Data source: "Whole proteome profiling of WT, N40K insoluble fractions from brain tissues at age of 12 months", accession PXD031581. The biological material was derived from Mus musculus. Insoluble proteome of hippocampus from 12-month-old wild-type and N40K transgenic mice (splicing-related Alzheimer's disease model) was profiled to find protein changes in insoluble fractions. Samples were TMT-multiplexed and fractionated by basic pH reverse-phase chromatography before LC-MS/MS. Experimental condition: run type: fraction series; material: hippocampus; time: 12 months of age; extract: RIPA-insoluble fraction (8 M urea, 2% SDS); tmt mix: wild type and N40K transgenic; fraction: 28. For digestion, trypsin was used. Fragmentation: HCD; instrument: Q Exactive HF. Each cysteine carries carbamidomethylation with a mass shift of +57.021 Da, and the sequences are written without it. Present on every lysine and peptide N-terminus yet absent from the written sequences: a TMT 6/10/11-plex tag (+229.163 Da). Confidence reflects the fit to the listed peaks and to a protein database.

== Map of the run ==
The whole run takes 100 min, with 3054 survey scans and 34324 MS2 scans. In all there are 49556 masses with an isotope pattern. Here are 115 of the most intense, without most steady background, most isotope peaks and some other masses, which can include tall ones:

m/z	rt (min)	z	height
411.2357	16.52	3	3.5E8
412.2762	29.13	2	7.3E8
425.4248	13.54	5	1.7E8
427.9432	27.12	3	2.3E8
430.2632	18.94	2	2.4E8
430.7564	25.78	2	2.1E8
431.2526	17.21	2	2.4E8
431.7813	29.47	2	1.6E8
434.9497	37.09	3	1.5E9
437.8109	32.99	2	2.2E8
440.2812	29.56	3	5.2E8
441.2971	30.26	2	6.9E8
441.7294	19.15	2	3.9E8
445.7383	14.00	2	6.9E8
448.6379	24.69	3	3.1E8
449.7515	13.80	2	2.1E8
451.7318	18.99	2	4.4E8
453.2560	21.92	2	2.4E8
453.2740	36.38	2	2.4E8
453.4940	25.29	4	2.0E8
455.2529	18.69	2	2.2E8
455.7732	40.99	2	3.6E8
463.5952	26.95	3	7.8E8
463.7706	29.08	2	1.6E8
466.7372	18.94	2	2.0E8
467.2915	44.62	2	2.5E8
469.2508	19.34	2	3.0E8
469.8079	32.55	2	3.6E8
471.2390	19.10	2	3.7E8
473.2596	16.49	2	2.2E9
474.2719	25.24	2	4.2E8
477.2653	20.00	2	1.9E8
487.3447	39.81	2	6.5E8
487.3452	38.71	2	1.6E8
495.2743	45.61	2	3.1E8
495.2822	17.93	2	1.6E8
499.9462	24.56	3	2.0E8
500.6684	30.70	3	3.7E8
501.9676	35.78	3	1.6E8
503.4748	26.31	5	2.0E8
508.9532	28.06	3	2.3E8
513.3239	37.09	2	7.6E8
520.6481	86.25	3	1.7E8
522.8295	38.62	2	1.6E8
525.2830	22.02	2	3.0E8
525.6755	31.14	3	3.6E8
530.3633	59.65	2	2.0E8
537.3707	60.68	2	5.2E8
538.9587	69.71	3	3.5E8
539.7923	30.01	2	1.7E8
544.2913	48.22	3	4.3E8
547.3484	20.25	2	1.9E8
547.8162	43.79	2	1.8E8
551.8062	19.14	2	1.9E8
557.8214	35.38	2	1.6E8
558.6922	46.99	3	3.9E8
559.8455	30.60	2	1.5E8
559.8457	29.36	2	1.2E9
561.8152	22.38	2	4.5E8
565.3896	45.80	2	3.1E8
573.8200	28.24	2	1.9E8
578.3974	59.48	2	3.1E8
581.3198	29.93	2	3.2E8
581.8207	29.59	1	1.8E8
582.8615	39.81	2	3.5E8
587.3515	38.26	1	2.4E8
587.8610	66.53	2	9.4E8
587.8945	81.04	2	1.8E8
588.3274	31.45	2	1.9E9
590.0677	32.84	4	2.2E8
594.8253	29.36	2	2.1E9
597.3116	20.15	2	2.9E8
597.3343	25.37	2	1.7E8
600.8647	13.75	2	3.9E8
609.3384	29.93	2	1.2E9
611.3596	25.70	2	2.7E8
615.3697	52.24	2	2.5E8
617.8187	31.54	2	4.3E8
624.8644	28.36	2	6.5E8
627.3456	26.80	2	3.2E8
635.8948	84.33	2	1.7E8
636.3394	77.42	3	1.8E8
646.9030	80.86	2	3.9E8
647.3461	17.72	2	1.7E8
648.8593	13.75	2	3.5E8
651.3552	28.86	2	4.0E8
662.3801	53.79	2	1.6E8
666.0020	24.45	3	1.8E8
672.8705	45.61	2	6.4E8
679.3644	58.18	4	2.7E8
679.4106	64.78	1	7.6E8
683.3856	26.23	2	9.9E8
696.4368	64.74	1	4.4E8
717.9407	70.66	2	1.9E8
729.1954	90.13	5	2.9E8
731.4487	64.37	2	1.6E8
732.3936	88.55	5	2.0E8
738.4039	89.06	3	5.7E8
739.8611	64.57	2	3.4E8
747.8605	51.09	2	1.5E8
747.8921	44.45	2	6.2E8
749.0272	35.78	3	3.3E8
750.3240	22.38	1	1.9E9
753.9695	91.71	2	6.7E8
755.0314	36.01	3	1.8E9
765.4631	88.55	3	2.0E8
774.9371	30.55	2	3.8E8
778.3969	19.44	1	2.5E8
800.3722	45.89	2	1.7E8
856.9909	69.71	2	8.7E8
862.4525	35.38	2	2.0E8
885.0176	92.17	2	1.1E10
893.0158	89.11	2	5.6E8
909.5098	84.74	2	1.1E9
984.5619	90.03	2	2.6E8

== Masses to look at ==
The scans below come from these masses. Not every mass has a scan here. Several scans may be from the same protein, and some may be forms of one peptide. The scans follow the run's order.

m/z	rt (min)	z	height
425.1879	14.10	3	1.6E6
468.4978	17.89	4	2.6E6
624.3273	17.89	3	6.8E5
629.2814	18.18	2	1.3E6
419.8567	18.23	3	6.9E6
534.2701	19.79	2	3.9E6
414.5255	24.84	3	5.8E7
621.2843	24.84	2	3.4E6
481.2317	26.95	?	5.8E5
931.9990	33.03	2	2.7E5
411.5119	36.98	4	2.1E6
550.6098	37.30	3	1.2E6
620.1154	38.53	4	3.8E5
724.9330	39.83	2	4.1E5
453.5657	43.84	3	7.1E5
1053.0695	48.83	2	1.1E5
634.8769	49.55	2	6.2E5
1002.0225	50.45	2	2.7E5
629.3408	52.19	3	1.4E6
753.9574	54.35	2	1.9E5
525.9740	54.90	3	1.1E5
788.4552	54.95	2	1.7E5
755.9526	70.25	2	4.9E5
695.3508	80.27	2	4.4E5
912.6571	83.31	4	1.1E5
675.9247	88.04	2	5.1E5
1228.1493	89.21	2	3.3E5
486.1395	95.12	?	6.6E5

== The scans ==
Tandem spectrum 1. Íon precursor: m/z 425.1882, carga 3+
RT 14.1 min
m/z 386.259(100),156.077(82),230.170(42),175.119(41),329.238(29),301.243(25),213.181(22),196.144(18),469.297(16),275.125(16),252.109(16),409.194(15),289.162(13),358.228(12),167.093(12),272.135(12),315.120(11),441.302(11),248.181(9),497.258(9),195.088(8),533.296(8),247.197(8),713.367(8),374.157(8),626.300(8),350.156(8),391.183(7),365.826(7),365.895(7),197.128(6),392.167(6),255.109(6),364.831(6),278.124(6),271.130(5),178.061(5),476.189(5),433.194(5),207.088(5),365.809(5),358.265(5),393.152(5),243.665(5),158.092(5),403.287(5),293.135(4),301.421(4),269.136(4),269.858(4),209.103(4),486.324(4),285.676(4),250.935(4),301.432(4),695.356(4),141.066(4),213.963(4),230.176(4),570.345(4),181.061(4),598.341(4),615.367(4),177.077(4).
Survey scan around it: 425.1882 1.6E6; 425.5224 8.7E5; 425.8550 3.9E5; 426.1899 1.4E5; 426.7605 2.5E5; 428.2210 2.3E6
Peptide matches:
- VGM(+15.99)EDM(+15.99)GHH (0.99)
Protein: Tubulointerstitial nephritis antigen-like (Tinagl1, Q99JR5)
Assigned peaks: y1 at 156.08 | y2 at 293.14 | y3 at 350.16 | b1 at 329.24 | b2 at 386.26 | b3 at 533.30 | y2-H2O at 275.13 | y4-CH4SO at 433.19 | b3-CH4SO at 469.30 | b4-CH4SO at 598.34 | b5-CH4SO at 713.37 | a1 at 301.24 | a2 at 358.27 | whole tag at 230.17

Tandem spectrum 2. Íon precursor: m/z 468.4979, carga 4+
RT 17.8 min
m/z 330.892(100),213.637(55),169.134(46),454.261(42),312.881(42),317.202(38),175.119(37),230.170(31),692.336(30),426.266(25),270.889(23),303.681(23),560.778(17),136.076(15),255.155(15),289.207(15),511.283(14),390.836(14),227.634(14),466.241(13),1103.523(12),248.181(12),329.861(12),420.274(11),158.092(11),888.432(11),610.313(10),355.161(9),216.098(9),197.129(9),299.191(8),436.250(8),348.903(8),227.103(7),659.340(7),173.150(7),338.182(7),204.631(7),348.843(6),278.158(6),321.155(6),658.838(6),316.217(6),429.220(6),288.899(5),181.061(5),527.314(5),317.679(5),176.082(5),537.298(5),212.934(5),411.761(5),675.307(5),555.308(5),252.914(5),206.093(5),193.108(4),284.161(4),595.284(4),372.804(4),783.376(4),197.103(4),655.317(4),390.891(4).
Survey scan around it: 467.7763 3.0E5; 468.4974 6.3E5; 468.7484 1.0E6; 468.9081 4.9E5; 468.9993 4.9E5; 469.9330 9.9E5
Peptide matches:
- SHTPVSQGRPEQYR (0.99)
Protein: Tubulointerstitial nephritis antigen-like (Tinagl1, Q99JR5)
Assigned peaks: y1 at 175.12 | y2 at 338.18 | y3 at 466.24 | y4 at 595.28 | y5 at 692.34 | y9++ at 560.78 | y10++ at 610.31 | y11++ at 658.84 | b1 at 317.20 | b2 at 454.26 | b2++ at 227.63 | b3 at 555.31 | b3++ at 278.16 | y1-NH3 at 158.09 | y2-NH3 at 321.16 | y5-NH3 at 675.31 | y7-NH3 at 888.43 | y9-NH3 at 1103.52 | b2-H2O at 436.25 | b3-H2O at 537.30 | b4-H2O++ at 317.68 | a1 at 289.21 | a2 at 426.27 | a3 at 527.31 | internal PVS at 284.16 | internal PEQ at 355.16 | internal SQGR at 429.22 | Imm-Y at 136.08 | whole tag at 230.17 | y11++ M+1 at 659.34

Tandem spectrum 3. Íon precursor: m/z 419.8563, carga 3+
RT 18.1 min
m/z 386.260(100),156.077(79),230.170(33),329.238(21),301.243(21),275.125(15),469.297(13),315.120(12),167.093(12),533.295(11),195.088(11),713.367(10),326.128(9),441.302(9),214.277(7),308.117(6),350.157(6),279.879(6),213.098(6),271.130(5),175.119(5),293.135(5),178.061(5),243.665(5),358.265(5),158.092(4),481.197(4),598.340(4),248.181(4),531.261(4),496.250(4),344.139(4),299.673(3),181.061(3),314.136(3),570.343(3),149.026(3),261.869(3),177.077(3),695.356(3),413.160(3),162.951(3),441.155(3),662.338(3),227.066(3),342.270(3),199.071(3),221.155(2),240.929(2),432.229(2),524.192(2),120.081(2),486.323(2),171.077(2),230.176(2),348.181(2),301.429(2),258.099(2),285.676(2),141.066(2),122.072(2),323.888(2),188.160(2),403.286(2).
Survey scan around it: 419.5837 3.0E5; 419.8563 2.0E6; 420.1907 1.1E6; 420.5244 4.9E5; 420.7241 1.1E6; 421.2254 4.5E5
Relative to scan 1, the neutral mass is about 16.00 Da lighter. Shared peaks include scan 1's b1, b2, b3, y1, y2 and y3.
Peptide matches:
- VGM(+15.99)EDMGHH (0.99)
Protein: Tubulointerstitial nephritis antigen-like (Tinagl1, Q99JR5)
Assigned peaks: y1 at 156.08 | y2 at 293.14 | y3 at 350.16 | y4 at 481.20 | b1 at 329.24 | b2 at 386.26 | b3 at 533.30 | b4 at 662.34 | y2-H2O at 275.13 | b3-CH4SO at 469.30 | b4-CH4SO at 598.34 | b5-CH4SO at 713.37 | a1 at 301.24 | a2 at 358.27 | internal GH-CO at 167.09 | internal GH at 195.09 | internal MGH at 326.13 | internal DMGH at 441.16 | whole tag at 230.17

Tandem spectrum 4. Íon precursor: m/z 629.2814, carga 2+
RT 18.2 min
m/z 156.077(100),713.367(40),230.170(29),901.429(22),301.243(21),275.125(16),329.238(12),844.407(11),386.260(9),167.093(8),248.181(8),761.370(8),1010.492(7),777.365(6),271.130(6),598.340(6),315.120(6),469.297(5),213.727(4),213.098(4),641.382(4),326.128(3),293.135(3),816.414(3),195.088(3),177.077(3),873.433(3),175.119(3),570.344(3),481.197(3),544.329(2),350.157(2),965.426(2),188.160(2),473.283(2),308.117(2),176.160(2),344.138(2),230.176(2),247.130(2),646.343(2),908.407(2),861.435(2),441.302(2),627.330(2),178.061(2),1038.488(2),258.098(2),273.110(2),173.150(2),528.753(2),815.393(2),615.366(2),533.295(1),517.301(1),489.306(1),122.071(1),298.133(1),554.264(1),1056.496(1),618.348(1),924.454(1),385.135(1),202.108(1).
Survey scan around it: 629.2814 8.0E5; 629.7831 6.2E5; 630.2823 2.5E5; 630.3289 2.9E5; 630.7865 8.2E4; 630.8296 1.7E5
The same neutral mass as scan 3, in a different charge state and at about the same time. The peaks in common include scan 3's b1, b2, b3, y1, y2, y3 and y4.
Peptide matches:
- VGM(+15.99)EDMGHH (0.55)
- VGMEDM(+15.99)GHH (0.45)
These differ only in where the modification sits.
Protein: Tubulointerstitial nephritis antigen-like (Tinagl1, Q99JR5)
Assigned peaks for the leading candidate: y1 at 156.08 | y2 at 293.14 | y3 at 350.16 | y4 at 481.20 | b1 at 329.24 | b2 at 386.26 | b3 at 533.30 | b5 at 777.37 | b6 at 908.41 | b7 at 965.43 | y2-H2O at 275.13 | b3-CH4SO at 469.30 | b4-CH4SO at 598.34 | b5-CH4SO at 713.37 | b6-CH4SO at 844.41 | b7-CH4SO at 901.43 | b8-CH4SO at 1038.49 | a1 at 301.24 | internal MGH at 326.13 | whole tag at 230.17

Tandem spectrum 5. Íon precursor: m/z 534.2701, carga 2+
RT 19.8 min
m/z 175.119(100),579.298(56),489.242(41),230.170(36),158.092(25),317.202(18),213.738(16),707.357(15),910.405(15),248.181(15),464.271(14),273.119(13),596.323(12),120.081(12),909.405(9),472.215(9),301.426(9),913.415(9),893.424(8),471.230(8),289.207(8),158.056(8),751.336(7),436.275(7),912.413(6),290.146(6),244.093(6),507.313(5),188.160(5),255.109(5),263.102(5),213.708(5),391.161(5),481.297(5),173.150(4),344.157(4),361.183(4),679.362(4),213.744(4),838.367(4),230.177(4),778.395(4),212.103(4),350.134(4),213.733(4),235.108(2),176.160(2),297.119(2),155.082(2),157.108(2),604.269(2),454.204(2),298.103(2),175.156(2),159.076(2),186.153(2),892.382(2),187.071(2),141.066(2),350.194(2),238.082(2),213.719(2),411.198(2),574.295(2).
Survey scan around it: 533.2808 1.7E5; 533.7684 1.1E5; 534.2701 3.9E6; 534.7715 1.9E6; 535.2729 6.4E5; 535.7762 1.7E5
Peptide matches:
- SFDQADR (0.99)
Protein: E3 ubiquitin-protein ligase HUWE1 (Huwe1, Q7TMY8)
Assigned peaks: y1 at 175.12 | y2 at 290.15 | y3 at 361.18 | y4 at 489.24 | y5 at 604.27 | y6 at 751.34 | b1 at 317.20 | b2 at 464.27 | b3 at 579.30 | b4 at 707.36 | b5 at 778.40 | b6 at 893.42 | y1-H2O at 157.11 | y1-NH3 at 158.09 | y2-NH3 at 273.12 | y3-NH3 at 344.16 | y4-H2O at 471.23 | y4-NH3 at 472.22 | a1 at 289.21 | a2 at 436.28 | a4 at 679.36 | internal AD-CO at 159.08 | internal AD at 187.07 | internal FD-CO at 235.11 | internal DQ at 244.09 | internal FD at 263.10 | internal FDQ at 391.16 | Imm-F at 120.08 | whole tag at 230.17

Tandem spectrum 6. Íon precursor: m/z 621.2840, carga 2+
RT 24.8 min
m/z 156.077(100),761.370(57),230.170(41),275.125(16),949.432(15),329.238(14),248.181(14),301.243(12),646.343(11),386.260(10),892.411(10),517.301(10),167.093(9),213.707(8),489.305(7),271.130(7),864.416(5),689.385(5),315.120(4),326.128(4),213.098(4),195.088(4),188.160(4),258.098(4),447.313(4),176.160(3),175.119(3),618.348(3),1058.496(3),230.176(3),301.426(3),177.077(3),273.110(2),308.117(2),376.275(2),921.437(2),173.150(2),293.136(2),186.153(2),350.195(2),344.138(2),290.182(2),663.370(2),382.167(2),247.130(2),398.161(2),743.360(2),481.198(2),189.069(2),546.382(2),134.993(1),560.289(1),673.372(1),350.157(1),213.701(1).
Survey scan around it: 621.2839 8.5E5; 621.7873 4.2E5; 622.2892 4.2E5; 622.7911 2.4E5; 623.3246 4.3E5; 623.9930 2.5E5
Against scan 3, this peptide measures about 15.99 Da lighter. Shared peaks include that scan's b1, b2, y1, y2, y3 and y4. Moved by the same mass: scan 3's b3 to 517.30, b4 to 646.34.
Peptide matches:
- VGMEDMGHH (0.99)
Protein: Tubulointerstitial nephritis antigen-like (Tinagl1, Q99JR5)
Assigned peaks: y1 at 156.08 | y2 at 293.14 | y3 at 350.16 | y4 at 481.20 | b1 at 329.24 | b2 at 386.26 | b3 at 517.30 | b4 at 646.34 | b5 at 761.37 | b6 at 892.41 | b7 at 949.43 | y2-H2O at 275.13 | b5-H2O at 743.36 | a1 at 301.24 | a3 at 489.31 | a4 at 618.35 | a6 at 864.42 | a7 at 921.44 | internal GH-CO at 167.09 | internal GM at 189.07 | internal GH at 195.09 | internal MGH at 326.13 | whole tag at 230.17

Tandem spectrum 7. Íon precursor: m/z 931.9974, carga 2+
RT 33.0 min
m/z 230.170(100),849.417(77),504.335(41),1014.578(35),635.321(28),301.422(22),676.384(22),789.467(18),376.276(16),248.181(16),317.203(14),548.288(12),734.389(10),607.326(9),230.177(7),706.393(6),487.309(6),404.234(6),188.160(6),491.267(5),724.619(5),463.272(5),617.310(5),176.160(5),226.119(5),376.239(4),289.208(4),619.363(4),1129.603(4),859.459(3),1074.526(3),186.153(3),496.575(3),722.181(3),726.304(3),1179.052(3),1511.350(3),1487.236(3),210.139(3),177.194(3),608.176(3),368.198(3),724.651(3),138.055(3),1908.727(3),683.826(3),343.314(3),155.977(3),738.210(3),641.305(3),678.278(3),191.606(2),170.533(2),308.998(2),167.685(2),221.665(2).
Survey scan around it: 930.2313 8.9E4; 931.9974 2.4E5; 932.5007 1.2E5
Peptide matches:
- SSSGSVDPQLGDQK (0.99)
Protein: Voltage-dependent T-type calcium channel subunit alpha-1H (Cacna1h, O88427)
Assigned peaks: y1 at 376.28 | y2 at 504.34 | y3 at 619.36 | y4 at 676.38 | y5 at 789.47 | y7 at 1014.58 | y8 at 1129.60 | b1 at 317.20 | b2 at 404.23 | b3 at 491.27 | b4 at 548.29 | b5 at 635.32 | b6 at 734.39 | b7 at 849.42 | b9 at 1074.53 | y2-NH3 at 487.31 | b5-H2O at 617.31 | a1 at 289.21 | a2 at 376.24 | a3 at 463.27 | a5 at 607.33 | a6 at 706.39 | internal PQ at 226.12 | whole tag at 230.17

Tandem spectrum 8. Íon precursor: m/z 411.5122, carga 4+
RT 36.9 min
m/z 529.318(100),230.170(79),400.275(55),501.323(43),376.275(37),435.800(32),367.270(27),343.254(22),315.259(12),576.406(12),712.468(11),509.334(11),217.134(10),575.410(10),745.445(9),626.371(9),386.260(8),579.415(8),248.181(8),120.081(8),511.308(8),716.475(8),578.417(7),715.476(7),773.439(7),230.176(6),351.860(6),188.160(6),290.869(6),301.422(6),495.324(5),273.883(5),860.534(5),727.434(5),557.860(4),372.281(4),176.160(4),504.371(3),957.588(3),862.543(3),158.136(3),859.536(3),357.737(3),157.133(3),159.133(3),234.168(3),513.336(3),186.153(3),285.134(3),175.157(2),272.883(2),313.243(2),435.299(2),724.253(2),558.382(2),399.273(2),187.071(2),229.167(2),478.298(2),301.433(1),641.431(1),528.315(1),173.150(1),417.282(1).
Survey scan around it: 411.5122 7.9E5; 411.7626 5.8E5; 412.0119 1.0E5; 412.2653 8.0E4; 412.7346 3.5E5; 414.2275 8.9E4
Peptide matches:
- LGEPFHKK (0.99)
Protein: Plexin-A4 (Plxna4, Q80UG2)
Assigned peaks: y1 at 376.28 | y2++ at 367.27 | y3++ at 435.80 | y3+++ at 290.87 | y4++ at 509.33 | y5++ at 557.86 | b1 at 343.25 | b2 at 400.28 | b3 at 529.32 | b4 at 626.37 | b5 at 773.44 | b3-H2O at 511.31 | a1 at 315.26 | a2 at 372.28 | a3 at 501.32 | a5 at 745.45 | internal GE at 187.07 | internal FH at 285.13 | internal HK at 495.32 | Imm-F at 120.08 | whole tag at 230.17

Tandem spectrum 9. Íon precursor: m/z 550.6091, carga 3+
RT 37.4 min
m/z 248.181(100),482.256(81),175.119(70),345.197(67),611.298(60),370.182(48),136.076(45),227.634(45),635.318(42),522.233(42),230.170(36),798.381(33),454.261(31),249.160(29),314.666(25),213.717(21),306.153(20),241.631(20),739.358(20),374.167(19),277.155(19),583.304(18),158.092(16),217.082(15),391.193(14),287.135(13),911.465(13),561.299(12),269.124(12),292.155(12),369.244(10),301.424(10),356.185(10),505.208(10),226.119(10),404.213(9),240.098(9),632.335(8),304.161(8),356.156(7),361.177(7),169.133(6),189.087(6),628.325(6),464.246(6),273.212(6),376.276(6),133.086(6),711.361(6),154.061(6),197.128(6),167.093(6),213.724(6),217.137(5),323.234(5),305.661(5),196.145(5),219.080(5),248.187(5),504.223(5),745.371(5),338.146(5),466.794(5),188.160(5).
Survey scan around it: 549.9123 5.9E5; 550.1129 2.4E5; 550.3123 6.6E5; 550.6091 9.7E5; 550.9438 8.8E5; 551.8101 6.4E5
Peptide matches:
- DHEQLYIMSER (0.99)
Protein: Plexin-A4 (Plxna4, Q80UG2)
Assigned peaks: y1 at 175.12 | y2 at 304.16 | y3 at 391.19 | y4 at 522.23 | y5 at 635.32 | y6 at 798.38 | y7 at 911.47 | b1 at 345.20 | b2 at 482.26 | b2++ at 241.63 | b3 at 611.30 | b3++ at 306.15 | b4 at 739.36 | b4++ at 370.18 | y1-NH3 at 158.09 | y2-NH3 at 287.14 | y3-NH3 at 374.17 | y4-H2O at 504.22 | y4-NH3 at 505.21 | b2-H2O at 464.25 | b4-H2O++ at 361.18 | a2 at 454.26 | a3 at 583.30 | a4 at 711.36 | internal SE-CO at 189.09 | internal SE at 217.08 | internal MS at 219.08 | internal LY-CO at 249.16 | internal LY at 277.16 | Imm-Y at 136.08 | whole tag at 230.17

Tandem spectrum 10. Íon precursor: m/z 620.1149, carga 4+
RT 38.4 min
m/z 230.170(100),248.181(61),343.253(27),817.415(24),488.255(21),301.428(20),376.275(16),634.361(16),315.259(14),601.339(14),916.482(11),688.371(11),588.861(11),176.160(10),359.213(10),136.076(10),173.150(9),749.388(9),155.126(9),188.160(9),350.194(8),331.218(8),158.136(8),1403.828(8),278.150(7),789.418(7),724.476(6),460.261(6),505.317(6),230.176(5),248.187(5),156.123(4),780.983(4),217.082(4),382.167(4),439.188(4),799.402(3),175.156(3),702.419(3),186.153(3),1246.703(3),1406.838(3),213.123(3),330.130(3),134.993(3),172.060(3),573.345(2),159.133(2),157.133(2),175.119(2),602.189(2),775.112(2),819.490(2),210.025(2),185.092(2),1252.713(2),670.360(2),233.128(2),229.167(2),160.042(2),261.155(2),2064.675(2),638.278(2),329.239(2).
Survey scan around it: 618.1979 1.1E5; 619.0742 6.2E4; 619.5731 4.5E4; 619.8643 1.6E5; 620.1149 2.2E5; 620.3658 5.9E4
Peptide matches:
- EEISEVPKKDEEK isolated at M+1 (0.99)
Protein: SWI/SNF complex subunit SMARCC2 (Smarcc2, Q6PDG5)
Assigned peaks: y1 at 376.28 | y2 at 505.32 | y3 at 634.36 | y4 at 749.39 | y7++ at 780.98 | b1 at 359.21 | b2 at 488.26 | b3 at 601.34 | b4 at 688.37 | b5 at 817.42 | b6 at 916.48 | b4-H2O at 670.36 | b5-H2O at 799.40 | a1 at 331.22 | a2 at 460.26 | a3 at 573.35 | a5 at 789.42 | whole tag at 230.17

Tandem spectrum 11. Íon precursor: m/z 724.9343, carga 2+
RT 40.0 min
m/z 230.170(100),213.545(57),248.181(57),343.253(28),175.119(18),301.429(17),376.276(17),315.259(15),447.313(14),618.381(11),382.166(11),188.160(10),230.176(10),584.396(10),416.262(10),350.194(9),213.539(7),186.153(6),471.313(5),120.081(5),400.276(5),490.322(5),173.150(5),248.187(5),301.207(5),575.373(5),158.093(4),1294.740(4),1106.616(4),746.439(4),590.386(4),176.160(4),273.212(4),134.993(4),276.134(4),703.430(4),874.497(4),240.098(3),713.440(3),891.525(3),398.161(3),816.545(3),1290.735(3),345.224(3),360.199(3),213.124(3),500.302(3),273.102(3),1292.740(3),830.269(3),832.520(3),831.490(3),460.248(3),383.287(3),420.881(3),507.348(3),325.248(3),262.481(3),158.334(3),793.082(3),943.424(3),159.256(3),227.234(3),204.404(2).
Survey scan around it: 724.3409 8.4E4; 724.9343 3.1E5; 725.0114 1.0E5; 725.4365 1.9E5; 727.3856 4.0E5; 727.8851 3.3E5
Peptide matches:
- LFQQQQAK (0.99)
Protein: Dixin (Dixdc1, Q80Y83)
Assigned peaks: y1 at 376.28 | y2 at 447.31 | y3 at 575.37 | y4 at 703.43 | y5 at 831.49 | y7 at 1106.62 | b1 at 343.25 | b2 at 490.32 | b3 at 618.38 | b4 at 746.44 | b5 at 874.50 | a1 at 315.26 | a3 at 590.39 | Imm-F at 120.08 | whole tag at 230.17

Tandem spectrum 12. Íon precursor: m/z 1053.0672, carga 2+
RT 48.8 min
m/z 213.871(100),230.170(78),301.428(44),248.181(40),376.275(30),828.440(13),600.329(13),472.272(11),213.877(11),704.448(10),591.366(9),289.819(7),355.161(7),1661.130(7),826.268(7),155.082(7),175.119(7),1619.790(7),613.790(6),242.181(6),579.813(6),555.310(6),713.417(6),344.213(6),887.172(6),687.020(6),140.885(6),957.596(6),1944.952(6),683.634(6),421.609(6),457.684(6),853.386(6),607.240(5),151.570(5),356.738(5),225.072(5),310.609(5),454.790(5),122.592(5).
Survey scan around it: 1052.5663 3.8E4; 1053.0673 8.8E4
Peptide matches:
- NQQLDSENIELSQK isolated at M+1 (0.95)
Protein: Ninein (Nin, Q61043)
Assigned peaks: y1 at 376.28 | y3 at 591.37 | y4 at 704.45 | b1 at 344.21 | b2 at 472.27 | b3 at 600.33 | b4 at 713.42 | b5 at 828.44 | whole tag at 230.17

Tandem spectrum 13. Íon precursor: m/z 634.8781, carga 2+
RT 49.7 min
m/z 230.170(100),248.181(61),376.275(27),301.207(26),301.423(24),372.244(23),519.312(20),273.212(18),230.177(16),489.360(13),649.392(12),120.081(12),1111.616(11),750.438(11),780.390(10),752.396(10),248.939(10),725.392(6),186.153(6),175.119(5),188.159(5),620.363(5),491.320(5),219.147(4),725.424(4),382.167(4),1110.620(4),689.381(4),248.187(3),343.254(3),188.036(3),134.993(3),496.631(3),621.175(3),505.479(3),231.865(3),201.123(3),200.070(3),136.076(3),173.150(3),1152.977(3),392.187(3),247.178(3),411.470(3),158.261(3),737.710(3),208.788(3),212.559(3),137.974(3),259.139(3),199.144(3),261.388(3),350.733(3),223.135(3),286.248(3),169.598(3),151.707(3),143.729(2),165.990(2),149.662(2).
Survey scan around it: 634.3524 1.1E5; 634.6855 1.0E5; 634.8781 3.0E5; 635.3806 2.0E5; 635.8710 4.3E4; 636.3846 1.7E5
Peptide matches:
- AAFTCIK (0.99)
Protein: E3 ubiquitin-protein ligase HUWE1 (Huwe1, Q7TMY8)
Assigned peaks: y1 at 376.28 | y2 at 489.36 | y3 at 649.39 | y4 at 750.44 | b1 at 301.21 | b2 at 372.24 | b3 at 519.31 | b4 at 620.36 | b5 at 780.39 | a1 at 273.21 | a3 at 491.32 | a5 at 752.40 | Imm-F at 120.08 | whole tag at 230.17

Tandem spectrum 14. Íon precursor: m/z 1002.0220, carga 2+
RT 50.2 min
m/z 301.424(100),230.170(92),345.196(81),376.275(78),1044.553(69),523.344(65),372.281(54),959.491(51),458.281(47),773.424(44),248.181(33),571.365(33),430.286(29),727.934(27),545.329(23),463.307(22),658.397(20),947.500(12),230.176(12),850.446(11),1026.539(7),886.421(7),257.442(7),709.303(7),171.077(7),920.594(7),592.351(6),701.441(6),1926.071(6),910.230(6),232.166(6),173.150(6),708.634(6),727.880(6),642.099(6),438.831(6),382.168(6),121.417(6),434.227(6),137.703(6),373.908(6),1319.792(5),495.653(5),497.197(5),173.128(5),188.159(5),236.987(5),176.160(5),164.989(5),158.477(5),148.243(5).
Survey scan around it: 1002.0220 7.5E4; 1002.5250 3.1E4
Peptide matches:
- DLLSDADPPGNSESK (0.99)
Protein: Centrosomal protein of 78 kDa (Cep78, Q6IRU7)
Assigned peaks: y1 at 376.28 | y2 at 463.31 | y3 at 592.35 | y6 at 850.45 | y7 at 947.50 | y8 at 1044.55 | b1 at 345.20 | b2 at 458.28 | b3 at 571.37 | b4 at 658.40 | b5 at 773.42 | b7 at 959.49 | y8-H2O at 1026.54 | a2 at 430.29 | whole tag at 230.17

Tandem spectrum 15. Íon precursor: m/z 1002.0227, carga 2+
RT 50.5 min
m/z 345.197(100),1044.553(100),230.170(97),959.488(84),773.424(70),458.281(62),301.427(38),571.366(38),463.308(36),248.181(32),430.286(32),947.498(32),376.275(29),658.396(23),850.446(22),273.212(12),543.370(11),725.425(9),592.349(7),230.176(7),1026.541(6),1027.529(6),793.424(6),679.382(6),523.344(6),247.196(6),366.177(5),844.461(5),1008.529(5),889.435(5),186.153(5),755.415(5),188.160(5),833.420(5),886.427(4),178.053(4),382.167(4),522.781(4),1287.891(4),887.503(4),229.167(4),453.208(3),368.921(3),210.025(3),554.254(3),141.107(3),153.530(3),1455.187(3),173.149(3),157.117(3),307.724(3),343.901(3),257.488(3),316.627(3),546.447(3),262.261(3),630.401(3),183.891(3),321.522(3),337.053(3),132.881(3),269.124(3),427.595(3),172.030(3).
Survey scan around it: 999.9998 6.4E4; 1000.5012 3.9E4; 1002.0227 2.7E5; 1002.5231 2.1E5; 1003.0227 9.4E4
Same precursor as scan 14 and at about the same time. The peaks in common include scan 14's b5, b7, y1, y2, y3, y6, y7 and y8.
Peptide matches:
- DLLSDADPPGNSESK (0.99)
Protein: Centrosomal protein of 78 kDa (Cep78, Q6IRU7)
Assigned peaks: y1 at 376.28 | y2 at 463.31 | y3 at 592.35 | y4 at 679.38 | y5 at 793.42 | y6 at 850.45 | y7 at 947.50 | y8 at 1044.55 | y8++ at 522.78 | b1 at 345.20 | b2 at 458.28 | b3 at 571.37 | b4 at 658.40 | b5 at 773.42 | b6 at 844.46 | b7 at 959.49 | y6-NH3 at 833.42 | y8-H2O at 1026.54 | y8-NH3 at 1027.53 | b5-H2O at 755.42 | a2 at 430.29 | a3 at 543.37 | a4 at 630.40 | internal PGN at 269.12 | internal PPGN at 366.18 | internal PPGNS at 453.21 | whole tag at 230.17

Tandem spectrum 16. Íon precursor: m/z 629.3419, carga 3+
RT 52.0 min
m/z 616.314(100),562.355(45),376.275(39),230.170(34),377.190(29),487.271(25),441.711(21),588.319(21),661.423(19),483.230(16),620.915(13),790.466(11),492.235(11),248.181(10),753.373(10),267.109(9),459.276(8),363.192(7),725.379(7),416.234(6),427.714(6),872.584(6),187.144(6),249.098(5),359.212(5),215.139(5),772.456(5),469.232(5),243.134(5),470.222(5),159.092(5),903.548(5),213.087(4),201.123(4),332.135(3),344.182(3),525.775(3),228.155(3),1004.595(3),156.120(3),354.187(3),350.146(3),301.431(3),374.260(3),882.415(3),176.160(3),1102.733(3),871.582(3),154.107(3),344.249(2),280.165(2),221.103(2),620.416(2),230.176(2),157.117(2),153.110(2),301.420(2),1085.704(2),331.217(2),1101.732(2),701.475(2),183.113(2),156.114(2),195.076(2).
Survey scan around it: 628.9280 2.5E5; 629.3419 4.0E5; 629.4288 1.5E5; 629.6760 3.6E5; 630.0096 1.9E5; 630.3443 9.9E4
Peptide matches:
- EGAEHETLEVWK (0.99)
Protein: Dendrin (Ddn, Q80TS7)
Assigned peaks: y1 at 376.28 | y2 at 562.36 | y3 at 661.42 | y3++ at 331.22 | y4 at 790.47 | y5 at 903.55 | y6 at 1004.60 | b1 at 359.21 | b2 at 416.23 | b3 at 487.27 | b4 at 616.31 | b5 at 753.37 | b5++ at 377.19 | b6 at 882.42 | b6++ at 441.71 | b7++ at 492.24 | y4-H2O at 772.46 | b7-H2O++ at 483.23 | a3 at 459.28 | a4 at 588.32 | a5 at 725.38 | internal TL-CO at 187.14 | internal TL at 215.14 | internal LE at 243.13 | internal EH-H2O at 249.10 | internal EH at 267.11 | internal ETL at 344.18 | Imm-W at 159.09 | whole tag at 230.17

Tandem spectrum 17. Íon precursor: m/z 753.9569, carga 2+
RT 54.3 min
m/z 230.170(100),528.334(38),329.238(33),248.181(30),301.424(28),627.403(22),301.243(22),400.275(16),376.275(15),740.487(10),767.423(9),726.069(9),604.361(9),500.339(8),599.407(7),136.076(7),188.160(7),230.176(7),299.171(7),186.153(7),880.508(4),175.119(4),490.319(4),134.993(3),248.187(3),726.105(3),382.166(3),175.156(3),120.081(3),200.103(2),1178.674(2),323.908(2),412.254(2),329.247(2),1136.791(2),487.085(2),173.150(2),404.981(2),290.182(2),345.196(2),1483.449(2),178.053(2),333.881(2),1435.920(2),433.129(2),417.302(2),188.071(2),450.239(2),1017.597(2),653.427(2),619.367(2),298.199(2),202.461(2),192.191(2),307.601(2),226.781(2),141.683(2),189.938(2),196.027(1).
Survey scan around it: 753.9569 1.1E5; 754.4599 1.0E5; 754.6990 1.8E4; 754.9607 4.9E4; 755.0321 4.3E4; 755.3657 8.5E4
Peptide matches:
- VAQVLYNNK (0.99)
Protein: ATP-binding cassette sub-family A member 2 (Abca2, P41234)
Assigned peaks: y1 at 376.28 | y2 at 490.32 | y3 at 604.36 | y4 at 767.42 | y5 at 880.51 | y8 at 1178.67 | b1 at 329.24 | b2 at 400.28 | b3 at 528.33 | b4 at 627.40 | b5 at 740.49 | b7 at 1017.60 | a1 at 301.24 | a3 at 500.34 | a4 at 599.41 | internal AQ at 200.10 | internal AQV at 299.17 | internal AQVL at 412.25 | Imm-Y at 136.08 | whole tag at 230.17

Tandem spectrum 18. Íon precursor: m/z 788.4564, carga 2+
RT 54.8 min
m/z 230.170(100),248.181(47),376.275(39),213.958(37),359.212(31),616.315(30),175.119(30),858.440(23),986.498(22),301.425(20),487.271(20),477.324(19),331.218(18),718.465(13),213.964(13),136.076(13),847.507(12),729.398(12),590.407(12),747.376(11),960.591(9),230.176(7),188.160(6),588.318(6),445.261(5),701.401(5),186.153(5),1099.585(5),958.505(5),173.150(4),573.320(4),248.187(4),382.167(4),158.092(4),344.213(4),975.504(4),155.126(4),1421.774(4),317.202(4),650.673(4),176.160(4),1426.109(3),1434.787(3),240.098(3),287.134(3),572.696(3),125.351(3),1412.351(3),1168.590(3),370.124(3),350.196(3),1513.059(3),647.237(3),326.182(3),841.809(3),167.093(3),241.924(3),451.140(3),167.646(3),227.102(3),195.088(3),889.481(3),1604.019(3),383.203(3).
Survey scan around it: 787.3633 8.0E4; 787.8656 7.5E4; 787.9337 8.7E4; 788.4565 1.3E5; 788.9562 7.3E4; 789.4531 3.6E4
Peptide matches:
- EQELEQLTK (0.99)
Protein: Ras association domain-containing protein 8 (Rassf8, Q8CJ96)
Assigned peaks: y1 at 376.28 | y2 at 477.32 | y3 at 590.41 | y4 at 718.47 | y5 at 847.51 | y6 at 960.59 | b1 at 359.21 | b2 at 487.27 | b3 at 616.32 | b4 at 729.40 | b5 at 858.44 | b6 at 986.50 | b7 at 1099.59 | a1 at 331.22 | a3 at 588.32 | a4 at 701.40 | a6 at 958.51 | whole tag at 230.17

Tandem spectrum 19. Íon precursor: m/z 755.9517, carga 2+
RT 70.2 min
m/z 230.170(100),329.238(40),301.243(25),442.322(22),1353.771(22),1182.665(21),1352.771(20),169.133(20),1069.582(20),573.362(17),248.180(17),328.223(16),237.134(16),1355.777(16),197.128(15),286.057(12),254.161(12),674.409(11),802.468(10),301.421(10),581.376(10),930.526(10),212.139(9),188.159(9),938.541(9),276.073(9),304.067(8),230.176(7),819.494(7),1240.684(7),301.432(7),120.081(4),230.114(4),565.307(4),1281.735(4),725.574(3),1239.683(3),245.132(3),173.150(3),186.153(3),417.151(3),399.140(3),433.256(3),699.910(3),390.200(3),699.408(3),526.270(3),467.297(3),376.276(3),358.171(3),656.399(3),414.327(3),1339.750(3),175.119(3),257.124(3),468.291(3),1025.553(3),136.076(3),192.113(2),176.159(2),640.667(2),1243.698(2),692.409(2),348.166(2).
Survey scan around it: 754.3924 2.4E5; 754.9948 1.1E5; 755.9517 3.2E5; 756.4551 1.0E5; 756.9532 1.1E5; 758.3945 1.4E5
Peptide matches:
- VLMTQQPRPVL (0.99)
Protein: H/ACA ribonucleoprotein complex subunit 3 (Nop10, Q9CQS2)
Assigned peaks: y3 at 328.22 | y5 at 581.38 | y8 at 938.54 | y9 at 1069.58 | y10 at 1182.67 | b1 at 329.24 | b2 at 442.32 | b3 at 573.36 | b4 at 674.41 | b5 at 802.47 | b6 at 930.53 | y4-NH3 at 467.30 | y6-NH3 at 692.41 | b4-H2O at 656.40 | a1 at 301.24 | a2 at 414.33 | internal TQQ at 358.17 | whole tag at 230.17

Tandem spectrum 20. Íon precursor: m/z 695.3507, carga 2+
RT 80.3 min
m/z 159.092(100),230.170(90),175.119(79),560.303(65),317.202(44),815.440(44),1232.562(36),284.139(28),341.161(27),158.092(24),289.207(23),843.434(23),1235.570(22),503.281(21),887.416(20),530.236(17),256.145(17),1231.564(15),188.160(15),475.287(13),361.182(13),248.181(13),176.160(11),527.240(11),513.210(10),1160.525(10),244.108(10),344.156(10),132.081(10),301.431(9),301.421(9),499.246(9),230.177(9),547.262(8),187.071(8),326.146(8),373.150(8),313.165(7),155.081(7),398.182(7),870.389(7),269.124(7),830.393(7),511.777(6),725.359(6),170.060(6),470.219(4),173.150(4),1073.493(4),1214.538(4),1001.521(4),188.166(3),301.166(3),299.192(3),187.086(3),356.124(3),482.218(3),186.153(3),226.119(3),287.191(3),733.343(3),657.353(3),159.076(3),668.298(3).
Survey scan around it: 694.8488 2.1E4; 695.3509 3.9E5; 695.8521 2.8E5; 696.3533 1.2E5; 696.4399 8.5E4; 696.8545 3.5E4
Peptide matches:
- SWGPWWGER (0.99)
Protein: Tubulointerstitial nephritis antigen-like (Tinagl1, Q99JR5)
Assigned peaks: y1 at 175.12 | y3 at 361.18 | y4 at 547.26 | y5 at 733.34 | y6 at 830.39 | y7 at 887.42 | y8 at 1073.49 | b1 at 317.20 | b2 at 503.28 | b3 at 560.30 | b4 at 657.35 | b5 at 843.43 | y1-NH3 at 158.09 | y3-NH3 at 344.16 | y4-NH3 at 530.24 | y7-NH3 at 870.39 | a1 at 289.21 | a2 at 475.29 | a5 at 815.44 | internal GP at 155.08 | internal GE-CO at 159.08 | internal GE at 187.07 | internal WG at 244.11 | internal PW-CO at 256.15 | internal PW at 284.14 | internal WGP at 341.16 | internal WGE at 373.15 | internal PWW at 470.22 | internal WGPW at 527.24 | Imm-W at 159.09 | whole tag at 230.17

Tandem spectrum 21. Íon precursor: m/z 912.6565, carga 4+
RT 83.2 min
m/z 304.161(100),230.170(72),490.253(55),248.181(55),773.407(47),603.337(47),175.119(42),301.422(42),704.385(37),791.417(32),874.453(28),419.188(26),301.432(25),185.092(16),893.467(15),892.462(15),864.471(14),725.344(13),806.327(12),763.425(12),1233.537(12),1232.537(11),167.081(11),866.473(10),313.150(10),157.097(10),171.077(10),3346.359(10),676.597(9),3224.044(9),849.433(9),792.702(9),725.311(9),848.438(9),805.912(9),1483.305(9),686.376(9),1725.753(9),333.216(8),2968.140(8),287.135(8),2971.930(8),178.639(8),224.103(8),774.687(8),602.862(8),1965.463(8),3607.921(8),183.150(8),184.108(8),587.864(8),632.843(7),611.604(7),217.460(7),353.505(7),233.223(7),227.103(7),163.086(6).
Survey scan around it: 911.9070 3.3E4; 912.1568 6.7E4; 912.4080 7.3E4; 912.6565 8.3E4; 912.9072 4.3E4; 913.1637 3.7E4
Peptide matches: not identified

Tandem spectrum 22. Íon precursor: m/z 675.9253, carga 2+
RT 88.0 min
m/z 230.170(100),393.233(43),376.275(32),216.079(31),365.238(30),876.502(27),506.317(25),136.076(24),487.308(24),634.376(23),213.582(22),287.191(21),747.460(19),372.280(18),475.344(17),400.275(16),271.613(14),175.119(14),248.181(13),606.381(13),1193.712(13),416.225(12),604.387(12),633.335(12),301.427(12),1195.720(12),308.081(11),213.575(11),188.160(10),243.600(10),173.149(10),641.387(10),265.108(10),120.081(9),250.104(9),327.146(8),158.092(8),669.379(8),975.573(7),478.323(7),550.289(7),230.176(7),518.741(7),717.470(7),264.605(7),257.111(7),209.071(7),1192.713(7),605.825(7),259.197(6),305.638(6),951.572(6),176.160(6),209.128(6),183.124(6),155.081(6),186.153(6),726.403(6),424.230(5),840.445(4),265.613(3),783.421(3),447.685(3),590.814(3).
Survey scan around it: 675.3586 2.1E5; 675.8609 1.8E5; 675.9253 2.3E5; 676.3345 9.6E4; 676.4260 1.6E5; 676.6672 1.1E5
Peptide matches:
- GLSFLEVK (0.99)
Protein: Neuroguidin (Ngdn, Q9DB96)
Assigned peaks: y1 at 376.28 | y2 at 475.34 | y3 at 604.39 | y4 at 717.47 | y6 at 951.57 | b1 at 287.19 | b2 at 400.28 | b3 at 487.31 | b4 at 634.38 | b5 at 747.46 | b6 at 876.50 | b7 at 975.57 | a1 at 259.20 | a2 at 372.28 | a4 at 606.38 | Imm-F at 120.08 | whole tag at 230.17

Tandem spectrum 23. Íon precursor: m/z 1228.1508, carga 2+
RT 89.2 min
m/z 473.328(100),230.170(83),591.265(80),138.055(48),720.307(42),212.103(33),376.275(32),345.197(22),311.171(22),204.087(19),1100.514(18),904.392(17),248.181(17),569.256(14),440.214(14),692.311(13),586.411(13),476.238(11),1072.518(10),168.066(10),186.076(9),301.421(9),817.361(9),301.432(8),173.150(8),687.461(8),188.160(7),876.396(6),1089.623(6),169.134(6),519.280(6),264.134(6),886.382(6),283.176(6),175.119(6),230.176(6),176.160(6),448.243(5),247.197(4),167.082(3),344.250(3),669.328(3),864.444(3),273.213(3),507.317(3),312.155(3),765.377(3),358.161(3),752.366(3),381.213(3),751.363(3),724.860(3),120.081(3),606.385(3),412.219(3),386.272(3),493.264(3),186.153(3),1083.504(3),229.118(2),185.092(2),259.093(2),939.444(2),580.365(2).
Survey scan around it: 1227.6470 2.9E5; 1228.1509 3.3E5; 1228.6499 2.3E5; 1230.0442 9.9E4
Peptide matches:
- DMDEPSPVPNVEEVTLPK isolated at M+1 (0.99)
Protein: SWI/SNF complex subunit SMARCC2 (Smarcc2, Q6PDG5)
Assigned peaks: y1 at 376.28 | y2 at 473.33 | y3 at 586.41 | y4 at 687.46 | b1 at 345.20 | b2 at 476.24 | b3 at 591.27 | b4 at 720.31 | b5 at 817.36 | b6 at 904.39 | b8 at 1100.51 | b6-H2O at 886.38 | a2 at 448.24 | a4 at 692.31 | a6 at 876.40 | a8 at 1072.52 | internal PS-H2O at 167.08 | internal PS at 185.09 | internal PN at 212.10 | internal VE at 229.12 | internal EE at 259.09 | internal VPN at 311.17 | internal VEE at 358.16 | internal PSPV at 381.21 | internal PNVE at 440.21 | internal PNVEE at 569.26 | whole tag at 230.17

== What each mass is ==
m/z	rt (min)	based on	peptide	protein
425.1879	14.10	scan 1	VGM(+15.99)EDM(+15.99)GHH	Tinagl1
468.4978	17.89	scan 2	SHTPVSQGRPEQYR	Tinagl1
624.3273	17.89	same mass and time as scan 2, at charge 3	SHTPVSQGRPEQYR	Tinagl1
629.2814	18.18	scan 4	VGM(+15.99)EDMGHH (site uncertain)	Tinagl1
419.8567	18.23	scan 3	VGM(+15.99)EDMGHH	Tinagl1
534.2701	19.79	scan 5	SFDQADR	Huwe1
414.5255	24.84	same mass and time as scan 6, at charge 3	VGMEDMGHH	Tinagl1
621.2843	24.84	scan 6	VGMEDMGHH	Tinagl1
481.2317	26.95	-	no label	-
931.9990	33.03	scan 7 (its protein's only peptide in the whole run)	SSSGSVDPQLGDQK	Cacna1h (rests on one peptide)
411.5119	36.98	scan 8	LGEPFHKK	Plxna4
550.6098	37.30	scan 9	DHEQLYIMSER	Plxna4
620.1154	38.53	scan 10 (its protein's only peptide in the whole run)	EEISEVPKKDEEK isolated at M+1	Smarcc2 (rests on one peptide)
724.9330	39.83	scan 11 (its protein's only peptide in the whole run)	LFQQQQAK	Dixdc1 (rests on one peptide)
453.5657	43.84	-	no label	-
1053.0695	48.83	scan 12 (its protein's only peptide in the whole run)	NQQLDSENIELSQK isolated at M+1	Nin (rests on one peptide)
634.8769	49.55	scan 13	AAFTCIK	Huwe1
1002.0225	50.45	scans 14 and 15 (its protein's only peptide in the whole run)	DLLSDADPPGNSESK	Cep78 (rests on one peptide)
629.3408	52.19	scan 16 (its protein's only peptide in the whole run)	EGAEHETLEVWK	Ddn (rests on one peptide)
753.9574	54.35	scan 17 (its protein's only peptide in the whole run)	VAQVLYNNK	Abca2 (rests on one peptide)
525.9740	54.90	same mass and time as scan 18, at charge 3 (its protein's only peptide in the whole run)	EQELEQLTK	Rassf8 (rests on one peptide)
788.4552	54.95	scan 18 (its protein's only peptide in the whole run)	EQELEQLTK	Rassf8 (rests on one peptide)
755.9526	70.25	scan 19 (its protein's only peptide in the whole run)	VLMTQQPRPVL	Nop10 (rests on one peptide)
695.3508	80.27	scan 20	SWGPWWGER	Tinagl1
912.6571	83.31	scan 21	no label	-
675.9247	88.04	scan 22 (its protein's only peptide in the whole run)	GLSFLEVK	Ngdn (rests on one peptide)
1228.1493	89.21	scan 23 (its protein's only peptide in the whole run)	DMDEPSPVPNVEEVTLPK isolated at M+1	Smarcc2 (rests on one peptide)
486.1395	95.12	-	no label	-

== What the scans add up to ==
- Scans 1, 2, 3, 4, 6 and 20: 3 peptides of Tubulointerstitial nephritis antigen-like (Tinagl1, Q99JR5). These scans cover residues 381-394, 425-433 and 458-466 of its 466 residues.
- Scans 5 and 13: 2 peptides of E3 ubiquitin-protein ligase HUWE1 (Huwe1, Q7TMY8). These scans cover residues 1248-1254 and 4290-4296 of its 4377 residues.
- Scans 8 and 9: 2 peptides of Plexin-A4 (Plxna4, Q80UG2). These scans cover residues 148-155 and 489-499 of its 1893 residues.
- Scans 10 and 23: 2 peptides of SWI/SNF complex subunit SMARCC2 (Smarcc2, Q6PDG5). These scans cover residues 342-359 and 788-800 of its 1213 residues.